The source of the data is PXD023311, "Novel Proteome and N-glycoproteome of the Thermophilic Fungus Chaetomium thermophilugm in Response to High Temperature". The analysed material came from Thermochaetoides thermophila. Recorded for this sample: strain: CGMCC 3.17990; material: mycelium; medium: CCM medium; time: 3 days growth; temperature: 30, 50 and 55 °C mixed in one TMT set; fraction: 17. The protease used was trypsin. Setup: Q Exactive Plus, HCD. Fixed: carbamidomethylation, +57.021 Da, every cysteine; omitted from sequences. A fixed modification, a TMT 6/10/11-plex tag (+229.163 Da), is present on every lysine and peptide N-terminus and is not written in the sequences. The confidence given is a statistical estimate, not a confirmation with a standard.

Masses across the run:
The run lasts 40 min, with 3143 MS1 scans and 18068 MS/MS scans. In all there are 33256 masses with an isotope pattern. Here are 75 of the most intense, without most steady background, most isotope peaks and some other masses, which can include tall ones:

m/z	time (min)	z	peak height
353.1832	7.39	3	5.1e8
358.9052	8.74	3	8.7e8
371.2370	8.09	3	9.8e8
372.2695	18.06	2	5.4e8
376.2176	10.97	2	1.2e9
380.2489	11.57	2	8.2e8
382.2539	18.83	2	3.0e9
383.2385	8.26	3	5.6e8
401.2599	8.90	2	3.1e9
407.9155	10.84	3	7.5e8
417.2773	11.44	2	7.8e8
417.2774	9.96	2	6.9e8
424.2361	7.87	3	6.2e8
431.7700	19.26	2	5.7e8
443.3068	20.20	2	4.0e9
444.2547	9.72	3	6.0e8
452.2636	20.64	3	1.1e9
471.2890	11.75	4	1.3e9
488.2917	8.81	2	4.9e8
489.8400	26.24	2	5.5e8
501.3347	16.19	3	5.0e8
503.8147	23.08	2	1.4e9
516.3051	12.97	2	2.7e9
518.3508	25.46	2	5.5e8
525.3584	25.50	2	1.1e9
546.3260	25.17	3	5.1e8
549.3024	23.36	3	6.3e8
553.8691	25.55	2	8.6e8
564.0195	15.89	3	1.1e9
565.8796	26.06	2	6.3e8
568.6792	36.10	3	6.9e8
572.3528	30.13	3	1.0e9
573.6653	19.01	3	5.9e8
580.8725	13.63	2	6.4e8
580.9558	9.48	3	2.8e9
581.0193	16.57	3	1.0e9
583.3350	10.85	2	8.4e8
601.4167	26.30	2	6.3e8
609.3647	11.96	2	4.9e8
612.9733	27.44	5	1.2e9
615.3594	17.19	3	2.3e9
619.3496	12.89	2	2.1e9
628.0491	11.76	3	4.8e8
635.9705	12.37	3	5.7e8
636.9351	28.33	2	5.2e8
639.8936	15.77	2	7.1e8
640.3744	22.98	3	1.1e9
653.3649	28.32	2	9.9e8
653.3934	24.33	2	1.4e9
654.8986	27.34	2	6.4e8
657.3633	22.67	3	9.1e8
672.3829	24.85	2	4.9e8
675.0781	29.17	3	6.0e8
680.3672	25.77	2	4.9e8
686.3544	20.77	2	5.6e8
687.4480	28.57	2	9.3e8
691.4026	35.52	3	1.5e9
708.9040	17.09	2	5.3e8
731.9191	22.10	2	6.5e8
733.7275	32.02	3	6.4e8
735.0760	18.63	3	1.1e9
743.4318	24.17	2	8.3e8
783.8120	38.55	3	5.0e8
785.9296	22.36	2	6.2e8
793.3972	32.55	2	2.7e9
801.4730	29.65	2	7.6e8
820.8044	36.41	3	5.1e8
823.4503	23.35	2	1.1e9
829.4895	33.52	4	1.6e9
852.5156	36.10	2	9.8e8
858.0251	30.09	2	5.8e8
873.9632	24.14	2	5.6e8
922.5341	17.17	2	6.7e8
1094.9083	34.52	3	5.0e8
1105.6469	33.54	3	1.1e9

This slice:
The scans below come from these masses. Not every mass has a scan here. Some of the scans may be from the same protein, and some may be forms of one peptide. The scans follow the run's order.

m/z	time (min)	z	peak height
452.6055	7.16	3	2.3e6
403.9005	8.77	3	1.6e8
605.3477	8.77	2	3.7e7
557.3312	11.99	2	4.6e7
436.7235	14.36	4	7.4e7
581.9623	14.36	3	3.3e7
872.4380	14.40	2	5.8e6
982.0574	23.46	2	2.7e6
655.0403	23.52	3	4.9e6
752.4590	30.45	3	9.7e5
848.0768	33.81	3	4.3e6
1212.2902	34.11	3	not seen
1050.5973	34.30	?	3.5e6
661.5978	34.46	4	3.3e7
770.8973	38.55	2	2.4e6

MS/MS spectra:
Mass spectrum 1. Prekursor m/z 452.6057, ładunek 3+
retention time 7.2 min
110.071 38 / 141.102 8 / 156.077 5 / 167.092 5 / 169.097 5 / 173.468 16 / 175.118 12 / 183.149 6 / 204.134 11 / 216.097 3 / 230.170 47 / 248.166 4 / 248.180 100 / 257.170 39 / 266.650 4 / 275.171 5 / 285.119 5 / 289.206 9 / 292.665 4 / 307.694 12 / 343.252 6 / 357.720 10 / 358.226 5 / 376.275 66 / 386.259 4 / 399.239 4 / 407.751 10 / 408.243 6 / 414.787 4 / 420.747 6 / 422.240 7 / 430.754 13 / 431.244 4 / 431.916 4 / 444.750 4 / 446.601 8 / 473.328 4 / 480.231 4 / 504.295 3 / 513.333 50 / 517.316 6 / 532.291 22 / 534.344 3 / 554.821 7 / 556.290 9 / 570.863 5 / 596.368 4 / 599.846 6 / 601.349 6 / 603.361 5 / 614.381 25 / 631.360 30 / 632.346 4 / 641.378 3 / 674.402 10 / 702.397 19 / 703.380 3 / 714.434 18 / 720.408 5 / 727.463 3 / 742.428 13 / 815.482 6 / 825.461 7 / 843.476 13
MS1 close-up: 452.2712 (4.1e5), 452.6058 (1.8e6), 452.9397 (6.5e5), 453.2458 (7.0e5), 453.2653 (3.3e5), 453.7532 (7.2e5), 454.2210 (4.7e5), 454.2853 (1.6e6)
Candidate: TNSPLTHK (98%)
Fragment assignments: {"imm(H)": 110.071, "tag ion": 230.170, "y2 2+": 257.170, "y3 2+": 307.694, "y1": 376.275, "precursor-H2O 3+": 446.601, "a3": 504.295, "y2": 513.333, "b3": 532.291, "y3-H2O": 596.368, "y3": 614.381, "a5": 714.434, "y4": 727.463, "b5": 742.428, "a6": 815.482, "b6-H2O": 825.461, "b6": 843.476}

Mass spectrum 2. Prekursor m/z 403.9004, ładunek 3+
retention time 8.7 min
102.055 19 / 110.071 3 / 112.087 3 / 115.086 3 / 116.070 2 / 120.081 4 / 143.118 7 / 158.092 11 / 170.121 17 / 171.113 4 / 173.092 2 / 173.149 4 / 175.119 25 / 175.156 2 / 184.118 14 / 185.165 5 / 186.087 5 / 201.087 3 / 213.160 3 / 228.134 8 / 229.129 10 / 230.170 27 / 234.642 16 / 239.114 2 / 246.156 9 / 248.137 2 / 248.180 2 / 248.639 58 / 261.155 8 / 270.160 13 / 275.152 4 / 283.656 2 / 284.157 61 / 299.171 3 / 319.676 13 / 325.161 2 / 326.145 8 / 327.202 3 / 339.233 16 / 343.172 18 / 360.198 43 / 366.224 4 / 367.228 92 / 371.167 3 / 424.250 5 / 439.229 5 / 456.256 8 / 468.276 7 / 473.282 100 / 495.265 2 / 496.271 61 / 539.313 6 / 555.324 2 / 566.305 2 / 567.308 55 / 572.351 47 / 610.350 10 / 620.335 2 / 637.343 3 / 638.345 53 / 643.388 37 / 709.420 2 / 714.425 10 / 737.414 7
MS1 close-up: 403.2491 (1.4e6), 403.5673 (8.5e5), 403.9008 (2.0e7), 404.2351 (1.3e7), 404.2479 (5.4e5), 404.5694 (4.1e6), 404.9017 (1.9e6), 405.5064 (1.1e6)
Candidate: HEAAVLNAR (99%)
Fragment assignments: {"imm(E)": 102.055, "imm(H)": 110.071, "imm(R-NH3)": 112.087, "AV-CO internal": 143.118, "y1-NH3": 158.092, "AV internal": 171.113, "EA-CO internal": 173.092, "y1": 175.119, "b1 2+": 184.118, "VL-CO internal": 185.165, "NA internal": 186.087, "EA internal": 201.087, "VL internal": 213.160, "LN internal": 228.134, "y2-NH3": 229.129, "tag ion": 230.170, "y2": 246.156, "b2 2+": 248.639, "b3-H2O 2+": 275.152, "b3 2+": 284.157, "LNA internal": 299.171, "b4 2+": 319.676, "VLN internal": 327.202, "a1": 339.233, "y3-NH3": 343.172, "y3": 360.198, "b1": 367.228, "y4-NH3": 456.256, "a2": 468.276, "y4": 473.282, "b2": 496.271, "a3": 539.313, "y5-NH3": 555.324, "b3": 567.308, "y5": 572.351, "a4": 610.350, "b4-H2O": 620.335, "b4": 638.345, "y6": 643.388, "a5": 709.420, "y7": 714.425, "b5": 737.414}

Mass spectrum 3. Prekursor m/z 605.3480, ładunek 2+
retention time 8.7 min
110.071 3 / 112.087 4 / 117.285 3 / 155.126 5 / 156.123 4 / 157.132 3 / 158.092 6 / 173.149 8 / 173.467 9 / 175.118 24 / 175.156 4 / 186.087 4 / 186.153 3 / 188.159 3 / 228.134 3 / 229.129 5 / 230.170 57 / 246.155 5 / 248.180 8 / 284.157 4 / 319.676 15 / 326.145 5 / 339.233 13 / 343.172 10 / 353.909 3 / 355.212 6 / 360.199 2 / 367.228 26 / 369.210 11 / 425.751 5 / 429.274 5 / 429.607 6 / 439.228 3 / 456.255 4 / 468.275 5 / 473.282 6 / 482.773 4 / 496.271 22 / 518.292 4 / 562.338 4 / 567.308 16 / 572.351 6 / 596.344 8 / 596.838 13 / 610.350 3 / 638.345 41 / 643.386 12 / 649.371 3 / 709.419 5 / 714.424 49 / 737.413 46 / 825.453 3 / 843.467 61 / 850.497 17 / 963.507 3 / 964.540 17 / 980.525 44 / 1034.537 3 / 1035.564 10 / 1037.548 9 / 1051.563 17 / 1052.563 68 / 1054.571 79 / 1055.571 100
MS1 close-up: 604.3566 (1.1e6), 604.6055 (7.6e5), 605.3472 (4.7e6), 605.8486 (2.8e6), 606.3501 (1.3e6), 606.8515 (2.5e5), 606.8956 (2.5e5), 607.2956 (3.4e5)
Same neutral mass as scan 2, at another charge and at about the same time. Shared peaks include scan 2's b5, y1, y2, y3, y4, y5, y6 and y7.
Candidate: HEAAVLNAR (99%)
Fragment assignments: {"imm(H)": 110.071, "imm(R-NH3)": 112.087, "y1-NH3": 158.092, "y1": 175.118, "NA internal": 186.087, "LN internal": 228.134, "y2-NH3": 229.129, "tag ion": 230.170, "y2": 246.155, "b4 2+": 319.676, "a1": 339.233, "y3-NH3": 343.172, "y3": 360.199, "b1": 367.228, "b5 2+": 369.210, "b6 2+": 425.751, "y4-NH3": 456.255, "a2": 468.275, "y4": 473.282, "b7 2+": 482.773, "b2": 496.271, "b8 2+": 518.292, "b3": 567.308, "y5": 572.351, "precursor-H2O 2+": 596.344, "precursor-NH3 2+": 596.838, "a4": 610.350, "b4": 638.345, "y6": 643.386, "a5": 709.419, "y7": 714.424, "b5": 737.413, "y8-H2O": 825.453, "y8": 843.467, "b6": 850.497, "b7": 964.540}

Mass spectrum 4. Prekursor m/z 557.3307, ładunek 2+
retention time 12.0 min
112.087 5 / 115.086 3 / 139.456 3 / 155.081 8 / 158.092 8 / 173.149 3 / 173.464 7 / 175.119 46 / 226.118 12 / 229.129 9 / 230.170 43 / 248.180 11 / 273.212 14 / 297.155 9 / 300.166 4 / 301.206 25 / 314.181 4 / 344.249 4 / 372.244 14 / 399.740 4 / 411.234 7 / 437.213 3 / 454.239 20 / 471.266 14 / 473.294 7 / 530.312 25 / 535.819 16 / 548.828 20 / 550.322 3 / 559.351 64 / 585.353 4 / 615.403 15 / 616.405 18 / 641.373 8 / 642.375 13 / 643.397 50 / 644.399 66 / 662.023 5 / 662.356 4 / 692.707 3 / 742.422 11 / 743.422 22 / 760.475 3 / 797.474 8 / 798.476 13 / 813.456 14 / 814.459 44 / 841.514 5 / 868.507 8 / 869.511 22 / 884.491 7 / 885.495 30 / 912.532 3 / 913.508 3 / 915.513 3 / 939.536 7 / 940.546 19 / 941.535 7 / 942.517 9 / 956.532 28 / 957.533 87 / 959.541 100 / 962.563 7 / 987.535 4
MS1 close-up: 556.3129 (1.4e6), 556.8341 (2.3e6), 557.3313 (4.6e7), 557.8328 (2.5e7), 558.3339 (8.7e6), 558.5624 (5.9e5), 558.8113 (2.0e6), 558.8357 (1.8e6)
Candidate: AATGLPGAAR (99%)
Fragment assignments: {"imm(R-NH3)": 112.087, "y1-NH3": 158.092, "y1": 175.119, "PGA internal": 226.118, "y2-NH3": 229.129, "tag ion": 230.170, "a1": 273.212, "PGAA internal": 297.155, "y3-NH3": 300.166, "b1": 301.206, "a2": 344.249, "b2": 372.244, "y5-NH3": 454.239, "y5": 471.266, "b3": 473.294, "b4": 530.312, "a5": 615.403, "y7": 641.373, "b5": 643.397, "y8": 742.422, "b7": 797.474, "y9": 813.456, "b8": 868.507, "b9": 939.536}

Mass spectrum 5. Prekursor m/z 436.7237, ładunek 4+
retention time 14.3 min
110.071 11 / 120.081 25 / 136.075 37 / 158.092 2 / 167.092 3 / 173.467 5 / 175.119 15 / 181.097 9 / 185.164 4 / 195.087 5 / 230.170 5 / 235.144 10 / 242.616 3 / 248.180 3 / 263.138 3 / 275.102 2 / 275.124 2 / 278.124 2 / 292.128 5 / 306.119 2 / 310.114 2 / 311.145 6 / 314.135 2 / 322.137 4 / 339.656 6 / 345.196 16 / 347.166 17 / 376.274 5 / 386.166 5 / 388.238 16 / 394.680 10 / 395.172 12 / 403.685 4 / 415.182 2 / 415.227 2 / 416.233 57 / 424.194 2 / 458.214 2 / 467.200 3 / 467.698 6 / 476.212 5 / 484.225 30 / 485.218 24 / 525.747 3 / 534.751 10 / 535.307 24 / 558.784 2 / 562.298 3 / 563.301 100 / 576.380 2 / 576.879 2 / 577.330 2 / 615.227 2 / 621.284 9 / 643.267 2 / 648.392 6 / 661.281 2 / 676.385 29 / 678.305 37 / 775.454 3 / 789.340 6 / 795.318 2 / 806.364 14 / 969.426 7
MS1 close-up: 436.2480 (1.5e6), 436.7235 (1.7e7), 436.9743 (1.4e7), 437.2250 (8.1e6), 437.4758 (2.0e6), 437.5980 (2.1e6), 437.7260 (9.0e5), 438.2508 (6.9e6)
Candidate: DAFIVYQGHHGDR (99%)
Fragment assignments: {"imm(H)": 110.071, "imm(F)": 120.081, "imm(Y)": 136.075, "y1-NH3": 158.092, "GH-CO internal": 167.092, "y1": 175.119, "GH internal": 195.087, "tag ion": 230.170, "VY-CO internal": 235.144, "y4 2+": 242.616, "VY internal": 263.138, "HH internal": 275.124, "YQ internal": 292.128, "HGD internal": 310.114, "y5 2+": 311.145, "y6 2+": 339.656, "b1": 345.196, "y3": 347.166, "a2": 388.238, "y7-H2O 2+": 394.680, "y7-NH3 2+": 395.172, "y7 2+": 403.685, "b2": 416.233, "y4-NH3": 467.200, "y8-H2O 2+": 476.212, "y4": 484.225, "y8 2+": 485.218, "y9-H2O 2+": 525.747, "y9 2+": 534.751, "a3": 535.307, "b3": 563.301, "y5": 621.284, "a4": 648.392, "y6-NH3": 661.281, "b4": 676.385, "y6": 678.305, "b5": 775.454, "y7-NH3": 789.340, "y7": 806.364, "y8": 969.426}

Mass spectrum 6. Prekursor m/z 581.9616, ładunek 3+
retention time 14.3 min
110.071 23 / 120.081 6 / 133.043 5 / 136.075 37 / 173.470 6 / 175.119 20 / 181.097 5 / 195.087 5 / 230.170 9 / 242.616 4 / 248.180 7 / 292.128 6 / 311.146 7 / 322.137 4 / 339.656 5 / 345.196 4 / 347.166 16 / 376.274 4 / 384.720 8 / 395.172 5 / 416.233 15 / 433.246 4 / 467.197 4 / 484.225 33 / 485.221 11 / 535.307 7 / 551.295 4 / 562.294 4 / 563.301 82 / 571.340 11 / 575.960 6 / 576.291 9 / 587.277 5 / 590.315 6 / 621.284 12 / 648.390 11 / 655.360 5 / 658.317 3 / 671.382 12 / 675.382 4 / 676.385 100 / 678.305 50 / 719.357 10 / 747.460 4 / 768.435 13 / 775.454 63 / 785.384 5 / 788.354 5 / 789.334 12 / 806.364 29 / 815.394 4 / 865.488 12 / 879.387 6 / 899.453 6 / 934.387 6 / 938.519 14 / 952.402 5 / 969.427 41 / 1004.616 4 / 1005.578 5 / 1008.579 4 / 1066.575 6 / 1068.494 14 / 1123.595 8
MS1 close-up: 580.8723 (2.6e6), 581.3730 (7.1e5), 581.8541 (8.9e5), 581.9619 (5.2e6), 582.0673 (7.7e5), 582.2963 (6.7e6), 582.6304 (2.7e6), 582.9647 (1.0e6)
The same neutral mass as scan 5, at another charge and at about the same time. Shared peaks include scan 5's y4 2+, y5, y5 2+, y6, y6 2+, y7, y8 and y8 2+.
Candidate: DAFIVYQGHHGDR (99%)
Fragment assignments: {"imm(H)": 110.071, "imm(F)": 120.081, "imm(Y)": 136.075, "y1": 175.119, "GH internal": 195.087, "tag ion": 230.170, "y4 2+": 242.616, "YQ internal": 292.128, "y5 2+": 311.146, "y6 2+": 339.656, "b1": 345.196, "y3": 347.166, "y7-NH3 2+": 395.172, "b2": 416.233, "y4-NH3": 467.197, "y4": 484.225, "y8 2+": 485.221, "a3": 535.307, "b3": 563.301, "precursor-H2O 3+": 575.960, "precursor-NH3 3+": 576.291, "y5": 621.284, "a4": 648.390, "b4": 676.385, "y6": 678.305, "b11-NH3 2+": 719.357, "a5": 747.460, "b5": 775.454, "b12 2+": 785.384, "y7-H2O": 788.354, "y7-NH3": 789.334, "y7": 806.364, "b6": 938.519, "y8-NH3": 952.402, "y8": 969.427, "b7": 1066.575, "y9": 1068.494, "b8": 1123.595}

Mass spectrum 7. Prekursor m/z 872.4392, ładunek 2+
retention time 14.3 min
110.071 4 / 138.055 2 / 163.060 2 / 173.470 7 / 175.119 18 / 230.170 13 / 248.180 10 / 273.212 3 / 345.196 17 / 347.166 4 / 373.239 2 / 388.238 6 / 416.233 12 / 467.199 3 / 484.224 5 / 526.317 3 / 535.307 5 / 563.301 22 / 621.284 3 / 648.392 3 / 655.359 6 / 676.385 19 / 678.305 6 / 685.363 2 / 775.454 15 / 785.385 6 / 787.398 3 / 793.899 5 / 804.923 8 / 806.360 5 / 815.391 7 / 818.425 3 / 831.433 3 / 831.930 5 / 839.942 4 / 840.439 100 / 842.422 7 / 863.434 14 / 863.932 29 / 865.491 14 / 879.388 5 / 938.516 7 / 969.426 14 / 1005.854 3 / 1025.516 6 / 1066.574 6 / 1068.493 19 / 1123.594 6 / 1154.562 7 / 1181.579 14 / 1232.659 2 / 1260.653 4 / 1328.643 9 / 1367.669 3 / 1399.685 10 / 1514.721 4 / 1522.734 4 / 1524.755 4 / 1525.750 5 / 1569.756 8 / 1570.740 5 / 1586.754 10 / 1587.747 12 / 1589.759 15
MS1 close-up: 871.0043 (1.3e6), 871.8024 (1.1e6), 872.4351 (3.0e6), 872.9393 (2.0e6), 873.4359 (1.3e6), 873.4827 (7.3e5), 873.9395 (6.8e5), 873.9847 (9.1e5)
Same neutral mass as scan 6, in a different charge state and at about the same time. The peaks in common include scan 6's y1, y3, y4, y5, y6, y7, y8 and y9.
Candidate: DAFIVYQGHHGDR (99%)
Fragment assignments: {"imm(H)": 110.071, "y1": 175.119, "tag ion": 230.170, "b1": 345.196, "y3": 347.166, "a2": 388.238, "b2": 416.233, "y4-NH3": 467.199, "y4": 484.224, "a3": 535.307, "b3": 563.301, "y5": 621.284, "a4": 648.392, "b4": 676.385, "y6": 678.305, "b5": 775.454, "b12 2+": 785.385, "y7": 806.360, "precursor-H2O 2+": 863.434, "precursor-NH3 2+": 863.932, "b6": 938.516, "y8": 969.426, "b7": 1066.574, "y9": 1068.493, "b8": 1123.594, "y10": 1181.579, "a9": 1232.659, "b9": 1260.653, "y11": 1328.643, "y12": 1399.685, "b12": 1569.756}

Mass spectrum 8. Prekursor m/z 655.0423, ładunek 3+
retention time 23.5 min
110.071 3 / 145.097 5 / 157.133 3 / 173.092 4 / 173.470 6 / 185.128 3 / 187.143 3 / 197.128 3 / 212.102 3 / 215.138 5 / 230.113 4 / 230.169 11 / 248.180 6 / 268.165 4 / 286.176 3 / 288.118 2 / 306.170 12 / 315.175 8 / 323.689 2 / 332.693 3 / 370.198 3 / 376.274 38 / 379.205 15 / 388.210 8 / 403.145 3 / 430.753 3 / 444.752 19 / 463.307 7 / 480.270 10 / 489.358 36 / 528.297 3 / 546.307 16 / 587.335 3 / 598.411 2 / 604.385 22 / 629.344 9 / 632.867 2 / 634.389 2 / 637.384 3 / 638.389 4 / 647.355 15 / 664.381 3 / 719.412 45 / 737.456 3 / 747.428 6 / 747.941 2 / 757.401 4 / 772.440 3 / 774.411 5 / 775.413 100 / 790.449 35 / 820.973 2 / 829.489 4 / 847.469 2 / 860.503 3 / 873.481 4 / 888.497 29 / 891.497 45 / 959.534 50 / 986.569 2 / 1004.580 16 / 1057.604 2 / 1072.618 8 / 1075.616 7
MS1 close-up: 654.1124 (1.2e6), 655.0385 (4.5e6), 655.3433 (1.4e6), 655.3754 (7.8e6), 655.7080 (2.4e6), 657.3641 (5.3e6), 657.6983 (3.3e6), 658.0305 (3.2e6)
Candidate: NTTTQIAITADDLK (99%)
Fragment assignments: {"TA-CO internal": 145.097, "IA-CO internal": 157.133, "TA internal": 173.092, "IA internal": 185.128, "IT-CO internal": 187.143, "IT-H2O internal": 197.128, "TQ-H2O internal": 212.102, "IT internal": 215.138, "TQ internal": 230.113, "tag ion": 230.169, "AIT-H2O internal": 268.165, "AIT internal": 286.176, "TAD internal": 288.118, "y1": 376.274, "TADD internal": 403.145, "y2": 489.358, "b3-H2O": 528.297, "b3": 546.307, "y3": 604.385, "b4-H2O": 629.344, "b4": 647.355, "y4": 719.412, "b5-H2O": 757.401, "y5-H2O": 772.440, "b5": 775.413, "y5": 790.449, "a6": 860.503, "y6-H2O": 873.481, "b6": 888.497, "y6": 891.497, "b7": 959.534, "y7-H2O": 986.569, "y7": 1004.580, "y8-H2O": 1057.604, "b8": 1072.618, "y8": 1075.616}

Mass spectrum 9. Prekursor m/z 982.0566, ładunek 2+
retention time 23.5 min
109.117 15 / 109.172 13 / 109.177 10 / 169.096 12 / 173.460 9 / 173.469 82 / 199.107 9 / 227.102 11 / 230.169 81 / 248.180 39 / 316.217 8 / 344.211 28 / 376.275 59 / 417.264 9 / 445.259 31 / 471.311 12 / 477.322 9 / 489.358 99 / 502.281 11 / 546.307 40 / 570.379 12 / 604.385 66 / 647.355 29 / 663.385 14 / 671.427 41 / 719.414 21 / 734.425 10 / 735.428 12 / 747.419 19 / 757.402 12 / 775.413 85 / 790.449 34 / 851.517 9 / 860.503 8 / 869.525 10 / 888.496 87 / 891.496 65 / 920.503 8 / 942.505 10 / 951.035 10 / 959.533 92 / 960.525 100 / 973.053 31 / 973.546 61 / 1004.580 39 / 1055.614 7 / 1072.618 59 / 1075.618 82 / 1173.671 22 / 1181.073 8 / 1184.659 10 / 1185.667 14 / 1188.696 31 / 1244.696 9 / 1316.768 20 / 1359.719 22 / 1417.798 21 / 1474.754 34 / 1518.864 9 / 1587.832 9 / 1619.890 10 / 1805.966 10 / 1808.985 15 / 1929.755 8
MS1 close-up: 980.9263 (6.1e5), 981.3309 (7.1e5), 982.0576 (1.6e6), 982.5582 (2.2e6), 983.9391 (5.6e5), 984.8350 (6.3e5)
The same neutral mass as scan 8, at another charge and at about the same time. Recurring here: that scan's y1, y2, y3, y4, y5, y6, y7 and y8.
Candidate: NTTTQIAITADDLK (99%)
Fragment assignments: {"tag ion": 230.169, "a1": 316.217, "b1": 344.211, "y1": 376.275, "a2": 417.264, "b2": 445.259, "y2": 489.358, "b3": 546.307, "y3": 604.385, "b4": 647.355, "y4": 719.414, "a5": 747.419, "b5-H2O": 757.402, "b5": 775.413, "y5": 790.449, "a6": 860.503, "b6": 888.496, "y6": 891.496, "b7-NH3": 942.505, "b7": 959.533, "precursor-H2O 2+": 973.053, "precursor-NH3 2+": 973.546, "y7": 1004.580, "b8": 1072.618, "y8": 1075.618, "b9": 1173.671, "y9": 1188.696, "b10": 1244.696, "y10": 1316.768, "b11": 1359.719, "y11": 1417.798, "b12": 1474.754, "y12": 1518.864, "b13": 1587.832, "y13": 1619.890}

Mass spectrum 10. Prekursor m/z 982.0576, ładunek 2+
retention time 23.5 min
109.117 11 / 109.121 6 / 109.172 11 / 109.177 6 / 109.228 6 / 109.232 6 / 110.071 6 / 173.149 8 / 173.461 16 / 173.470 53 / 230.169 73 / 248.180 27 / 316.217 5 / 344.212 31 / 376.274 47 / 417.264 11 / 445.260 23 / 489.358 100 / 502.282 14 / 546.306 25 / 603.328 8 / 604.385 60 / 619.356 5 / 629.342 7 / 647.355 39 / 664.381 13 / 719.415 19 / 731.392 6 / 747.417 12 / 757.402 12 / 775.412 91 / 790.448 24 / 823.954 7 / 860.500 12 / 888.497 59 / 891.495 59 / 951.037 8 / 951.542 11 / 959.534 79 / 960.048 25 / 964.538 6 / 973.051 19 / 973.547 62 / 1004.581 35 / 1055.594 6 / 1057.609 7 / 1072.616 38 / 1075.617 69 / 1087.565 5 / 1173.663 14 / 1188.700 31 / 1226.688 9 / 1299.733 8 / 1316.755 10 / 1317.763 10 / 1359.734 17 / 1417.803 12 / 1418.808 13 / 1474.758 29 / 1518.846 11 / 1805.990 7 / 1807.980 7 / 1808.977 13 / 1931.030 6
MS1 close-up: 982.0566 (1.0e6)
The same precursor as scan 9 and at about the same time. Shared peaks include scan 9's y5, y6, y7, y8, y9, y10, y11 and y12.
Candidate: NTTTQIAITADDLK (99%)
Fragment assignments: {"tag ion": 230.169, "a1": 316.217, "b1": 344.212, "y1": 376.274, "a2": 417.264, "b2": 445.260, "y2": 489.358, "b3": 546.306, "y3": 604.385, "a4": 619.356, "b4-H2O": 629.342, "b4": 647.355, "y4": 719.415, "a5": 747.417, "b5-H2O": 757.402, "b5": 775.412, "y5": 790.448, "a6": 860.500, "b6": 888.497, "y6": 891.495, "b7": 959.534, "precursor-H2O 2+": 973.051, "precursor-NH3 2+": 973.547, "y7": 1004.581, "b8-NH3": 1055.594, "y8-H2O": 1057.609, "b8": 1072.616, "y8": 1075.617, "b9": 1173.663, "y9": 1188.700, "b10-H2O": 1226.688, "y10-NH3": 1299.733, "y10": 1316.755, "y10 13C": 1317.763, "b11": 1359.734, "y11": 1417.803, "y11 13C": 1418.808, "b12": 1474.758, "y12": 1518.846}

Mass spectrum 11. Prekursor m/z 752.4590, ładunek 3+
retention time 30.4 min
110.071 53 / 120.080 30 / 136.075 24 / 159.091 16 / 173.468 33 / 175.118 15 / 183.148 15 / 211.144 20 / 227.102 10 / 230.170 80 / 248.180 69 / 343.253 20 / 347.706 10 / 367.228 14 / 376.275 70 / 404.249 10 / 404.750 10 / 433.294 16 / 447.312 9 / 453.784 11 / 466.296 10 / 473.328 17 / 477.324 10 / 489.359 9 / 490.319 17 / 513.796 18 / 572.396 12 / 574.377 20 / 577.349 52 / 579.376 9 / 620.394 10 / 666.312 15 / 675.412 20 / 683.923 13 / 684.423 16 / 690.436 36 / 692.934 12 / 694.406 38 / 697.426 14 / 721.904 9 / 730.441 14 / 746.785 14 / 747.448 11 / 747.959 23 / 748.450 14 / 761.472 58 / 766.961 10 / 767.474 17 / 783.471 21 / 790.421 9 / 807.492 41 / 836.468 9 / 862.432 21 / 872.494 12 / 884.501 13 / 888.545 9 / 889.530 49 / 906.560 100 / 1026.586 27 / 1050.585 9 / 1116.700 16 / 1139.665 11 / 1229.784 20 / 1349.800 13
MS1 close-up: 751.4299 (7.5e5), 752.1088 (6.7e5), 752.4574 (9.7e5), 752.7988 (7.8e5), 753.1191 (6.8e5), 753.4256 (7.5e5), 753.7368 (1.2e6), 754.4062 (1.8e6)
Candidate: HVLDLVPILHQAISNK (99%)
Fragment assignments: {"imm(H)": 110.071, "PI-CO internal": 183.148, "PI internal": 211.144, "tag ion": 230.170, "b4 2+": 347.706, "b1": 367.228, "y1": 376.275, "b5 2+": 404.249, "b6 2+": 453.784, "b2": 466.296, "y2": 490.319, "y7 2+": 513.796, "y3": 577.349, "b3": 579.376, "y10 2+": 675.412, "b10 2+": 683.923, "b10 2+ 13C": 684.423, "y4": 690.436, "b4": 694.406, "precursor-NH3 3+": 746.785, "b11 2+": 747.959, "y5": 761.472, "b12 2+": 783.471, "b5": 807.492, "y6-NH3": 872.494, "b6-H2O": 888.545, "y6": 889.530, "b6": 906.560, "y7": 1026.586, "b8": 1116.700, "y8": 1139.665, "b9": 1229.784, "y10": 1349.800}

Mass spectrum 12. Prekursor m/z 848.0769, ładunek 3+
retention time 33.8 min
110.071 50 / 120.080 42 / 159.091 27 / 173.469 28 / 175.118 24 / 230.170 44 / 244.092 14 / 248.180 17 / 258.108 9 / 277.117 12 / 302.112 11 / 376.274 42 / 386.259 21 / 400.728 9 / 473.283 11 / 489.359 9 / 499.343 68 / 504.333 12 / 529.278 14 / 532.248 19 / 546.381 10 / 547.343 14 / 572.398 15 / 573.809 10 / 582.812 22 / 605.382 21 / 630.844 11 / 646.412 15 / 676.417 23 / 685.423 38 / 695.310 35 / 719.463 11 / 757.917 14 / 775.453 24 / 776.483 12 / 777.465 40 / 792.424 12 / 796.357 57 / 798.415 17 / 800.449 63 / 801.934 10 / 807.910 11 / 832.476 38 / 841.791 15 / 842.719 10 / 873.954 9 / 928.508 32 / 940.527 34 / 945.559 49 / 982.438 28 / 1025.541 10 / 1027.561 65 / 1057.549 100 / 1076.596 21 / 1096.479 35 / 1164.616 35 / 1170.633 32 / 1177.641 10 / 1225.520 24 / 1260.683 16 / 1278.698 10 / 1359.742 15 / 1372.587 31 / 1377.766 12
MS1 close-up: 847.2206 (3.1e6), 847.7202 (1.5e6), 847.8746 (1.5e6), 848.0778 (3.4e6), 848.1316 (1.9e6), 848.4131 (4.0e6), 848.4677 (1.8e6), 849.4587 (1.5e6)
Candidate: GVIWDQEIFENWTYNQDR (99%)
Fragment assignments: {"imm(F)": 120.080, "imm(W)": 159.091, "y1": 175.118, "tag ion": 230.170, "DQ internal": 244.092, "QE internal": 258.108, "FE internal": 277.117, "WD internal": 302.112, "b2": 386.259, "b3": 499.343, "y4": 532.248, "b4": 685.423, "y5": 695.310, "y6": 796.357, "b5": 800.449, "b6": 928.508, "y7": 982.438, "b7": 1057.549, "y8": 1096.479, "b8": 1170.633, "y9": 1225.520, "y10": 1372.587}
Probably co-isolated: FGIVEGLMTTVHSYTATQK/3 at m/z 847.80, with y1 376.274, y2 504.333, b3 547.343, y3 605.382, b4 646.412, y4 676.417, b5 775.453, y5 777.465, b6 832.476, y6 940.527, b7 945.559, y7 1027.561, b8 1076.596, y8 1164.616, b9 1177.641, b10 1278.698, b11 1377.766

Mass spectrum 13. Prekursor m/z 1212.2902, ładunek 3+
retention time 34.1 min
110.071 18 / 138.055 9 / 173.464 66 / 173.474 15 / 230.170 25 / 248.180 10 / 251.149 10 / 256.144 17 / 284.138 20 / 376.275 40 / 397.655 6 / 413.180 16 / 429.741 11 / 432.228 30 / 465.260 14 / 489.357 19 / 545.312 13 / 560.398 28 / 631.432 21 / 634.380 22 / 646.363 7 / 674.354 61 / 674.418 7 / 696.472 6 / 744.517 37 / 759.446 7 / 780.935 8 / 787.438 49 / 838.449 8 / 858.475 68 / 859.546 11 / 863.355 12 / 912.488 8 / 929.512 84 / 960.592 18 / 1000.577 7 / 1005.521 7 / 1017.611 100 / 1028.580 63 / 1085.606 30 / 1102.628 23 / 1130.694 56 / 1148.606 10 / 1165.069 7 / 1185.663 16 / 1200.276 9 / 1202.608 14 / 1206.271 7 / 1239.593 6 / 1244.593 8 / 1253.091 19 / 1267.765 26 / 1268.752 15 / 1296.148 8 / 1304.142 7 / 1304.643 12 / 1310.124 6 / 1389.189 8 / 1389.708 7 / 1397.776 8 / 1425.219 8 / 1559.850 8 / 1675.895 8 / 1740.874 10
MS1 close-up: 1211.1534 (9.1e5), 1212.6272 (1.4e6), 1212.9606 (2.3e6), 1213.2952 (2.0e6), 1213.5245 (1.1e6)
Candidate: SDLEIAAVGQPWESTFDYEHLGTDLAALK (99%)
Fragment assignments: {"imm(H)": 110.071, "tag ion": 230.170, "HL internal": 251.149, "PW-CO internal": 256.144, "PW internal": 284.138, "y1": 376.275, "PWE internal": 413.180, "b2": 432.228, "y2": 489.357, "b3": 545.312, "y3": 560.398, "y4": 631.432, "y10 2+": 634.380, "a4": 646.363, "b4": 674.354, "y5": 744.517, "a5": 759.446, "b5": 787.438, "b6": 858.475, "y6": 859.546, "b7": 929.512, "y7": 960.592, "y8-NH3": 1000.577, "y16 2+": 1005.521, "y8": 1017.611, "b8": 1028.580, "b9": 1085.606, "y9": 1130.694, "y19-H2O 2+": 1202.608, "b20 2+": 1253.091, "y10": 1267.765, "y21 2+": 1304.142, "y21 2+ 13C": 1304.643, "y23 2+": 1389.189, "y12": 1559.850}

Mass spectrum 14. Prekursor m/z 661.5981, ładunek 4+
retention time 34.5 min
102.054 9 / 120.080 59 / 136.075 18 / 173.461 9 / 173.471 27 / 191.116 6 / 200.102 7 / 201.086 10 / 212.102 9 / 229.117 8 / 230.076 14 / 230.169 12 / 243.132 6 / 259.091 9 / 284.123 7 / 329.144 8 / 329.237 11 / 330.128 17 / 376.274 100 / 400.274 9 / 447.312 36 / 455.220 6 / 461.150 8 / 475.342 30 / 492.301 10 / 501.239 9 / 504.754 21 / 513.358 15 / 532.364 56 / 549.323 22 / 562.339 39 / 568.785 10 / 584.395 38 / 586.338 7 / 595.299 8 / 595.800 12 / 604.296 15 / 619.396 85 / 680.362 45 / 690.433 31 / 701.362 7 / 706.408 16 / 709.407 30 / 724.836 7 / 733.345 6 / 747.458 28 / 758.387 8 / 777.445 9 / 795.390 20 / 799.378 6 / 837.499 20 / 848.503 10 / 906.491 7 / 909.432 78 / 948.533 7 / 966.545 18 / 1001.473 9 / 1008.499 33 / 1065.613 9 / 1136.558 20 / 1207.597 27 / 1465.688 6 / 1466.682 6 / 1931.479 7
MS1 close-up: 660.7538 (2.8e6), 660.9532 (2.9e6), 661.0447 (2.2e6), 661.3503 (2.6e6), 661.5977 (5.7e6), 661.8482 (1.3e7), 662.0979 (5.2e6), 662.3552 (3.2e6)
Candidate: unassigned

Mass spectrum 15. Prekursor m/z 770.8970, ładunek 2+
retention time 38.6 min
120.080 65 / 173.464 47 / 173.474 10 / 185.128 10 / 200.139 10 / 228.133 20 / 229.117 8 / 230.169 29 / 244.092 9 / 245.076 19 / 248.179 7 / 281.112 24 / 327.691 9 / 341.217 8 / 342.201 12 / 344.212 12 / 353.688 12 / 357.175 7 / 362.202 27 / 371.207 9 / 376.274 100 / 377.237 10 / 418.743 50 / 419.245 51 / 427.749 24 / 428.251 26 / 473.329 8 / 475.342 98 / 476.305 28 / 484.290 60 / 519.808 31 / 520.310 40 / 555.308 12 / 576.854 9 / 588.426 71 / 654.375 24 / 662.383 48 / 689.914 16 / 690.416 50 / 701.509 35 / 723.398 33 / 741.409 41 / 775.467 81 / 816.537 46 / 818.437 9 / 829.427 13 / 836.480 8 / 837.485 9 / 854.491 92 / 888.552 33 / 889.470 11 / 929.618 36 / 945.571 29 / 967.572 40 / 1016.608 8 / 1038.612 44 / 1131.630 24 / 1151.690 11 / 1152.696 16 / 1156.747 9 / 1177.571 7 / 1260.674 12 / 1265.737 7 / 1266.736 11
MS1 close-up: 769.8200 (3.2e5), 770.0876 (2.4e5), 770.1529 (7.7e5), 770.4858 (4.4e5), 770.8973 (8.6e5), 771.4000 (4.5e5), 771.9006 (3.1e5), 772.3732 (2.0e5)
Candidate: FVWLLGADEFD (99%)
Fragment assignments: {"imm(F)": 120.080, "tag ion": 230.169, "GAD internal": 244.092, "y2": 281.112, "LGAD internal": 357.175, "b1": 377.237, "b2": 476.305, "b3": 662.383, "b4": 775.467, "b5": 888.552, "b6": 945.571, "b7": 1016.608, "b8": 1131.630, "b9": 1260.674}

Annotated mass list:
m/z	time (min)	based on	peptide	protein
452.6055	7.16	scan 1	TNSPLTHK	NADH-ubiquinone oxidoreductase 78 kDa subunit, mitochondrial (G0RYA1)
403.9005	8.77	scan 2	HEAAVLNAR	NADH-ubiquinone oxidoreductase 78 kDa subunit, mitochondrial (G0RYA1)
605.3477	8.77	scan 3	HEAAVLNAR	NADH-ubiquinone oxidoreductase 78 kDa subunit, mitochondrial (G0RYA1)
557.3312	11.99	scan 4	AATGLPGAAR	NADH-ubiquinone oxidoreductase 78 kDa subunit, mitochondrial (G0RYA1)
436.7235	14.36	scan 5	DAFIVYQGHHGDR	NADH-ubiquinone oxidoreductase 78 kDa subunit, mitochondrial (G0RYA1)
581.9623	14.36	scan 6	DAFIVYQGHHGDR	NADH-ubiquinone oxidoreductase 78 kDa subunit, mitochondrial (G0RYA1)
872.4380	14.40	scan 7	DAFIVYQGHHGDR	NADH-ubiquinone oxidoreductase 78 kDa subunit, mitochondrial (G0RYA1)
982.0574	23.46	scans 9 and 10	NTTTQIAITADDLK	MMS19 nucleotide excision repair protein (G0S092)
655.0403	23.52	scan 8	NTTTQIAITADDLK	MMS19 nucleotide excision repair protein (G0S092)
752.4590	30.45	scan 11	HVLDLVPILHQAISNK	MMS19 nucleotide excision repair protein (G0S092)
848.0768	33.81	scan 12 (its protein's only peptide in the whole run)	GVIWDQEIFENWTYNQDR	Putative wiskott-aldrich syndrome protein (G0S173) (rests on one peptide)
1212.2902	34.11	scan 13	SDLEIAAVGQPWESTFDYEHLGTDLAALK	NADH-ubiquinone oxidoreductase 78 kDa subunit, mitochondrial (G0RYA1)
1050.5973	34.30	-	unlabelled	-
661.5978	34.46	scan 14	unlabelled	-
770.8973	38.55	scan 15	FVWLLGADEFD	NADH-ubiquinone oxidoreductase 78 kDa subunit, mitochondrial (G0RYA1)

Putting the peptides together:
- Scans 1, 2, 3, 4, 5, 6, 7, 13 and 15: 6 peptides of NADH-ubiquinone oxidoreductase 78 kDa subunit, mitochondrial (CTHT_0005960, G0RYA1, Chaetomium thermophilum). These scans cover residues 114-121, 424-432, 440-468, 556-566, 573-585 and 618-627 of its 750 residues.
- Scans 8, 9, 10 and 11: 2 peptides of MMS19 nucleotide excision repair protein (CTHT_0009200, G0S092, Chaetomium thermophilum). These scans cover residues 293-306 and 992-1007 of its 1228 residues.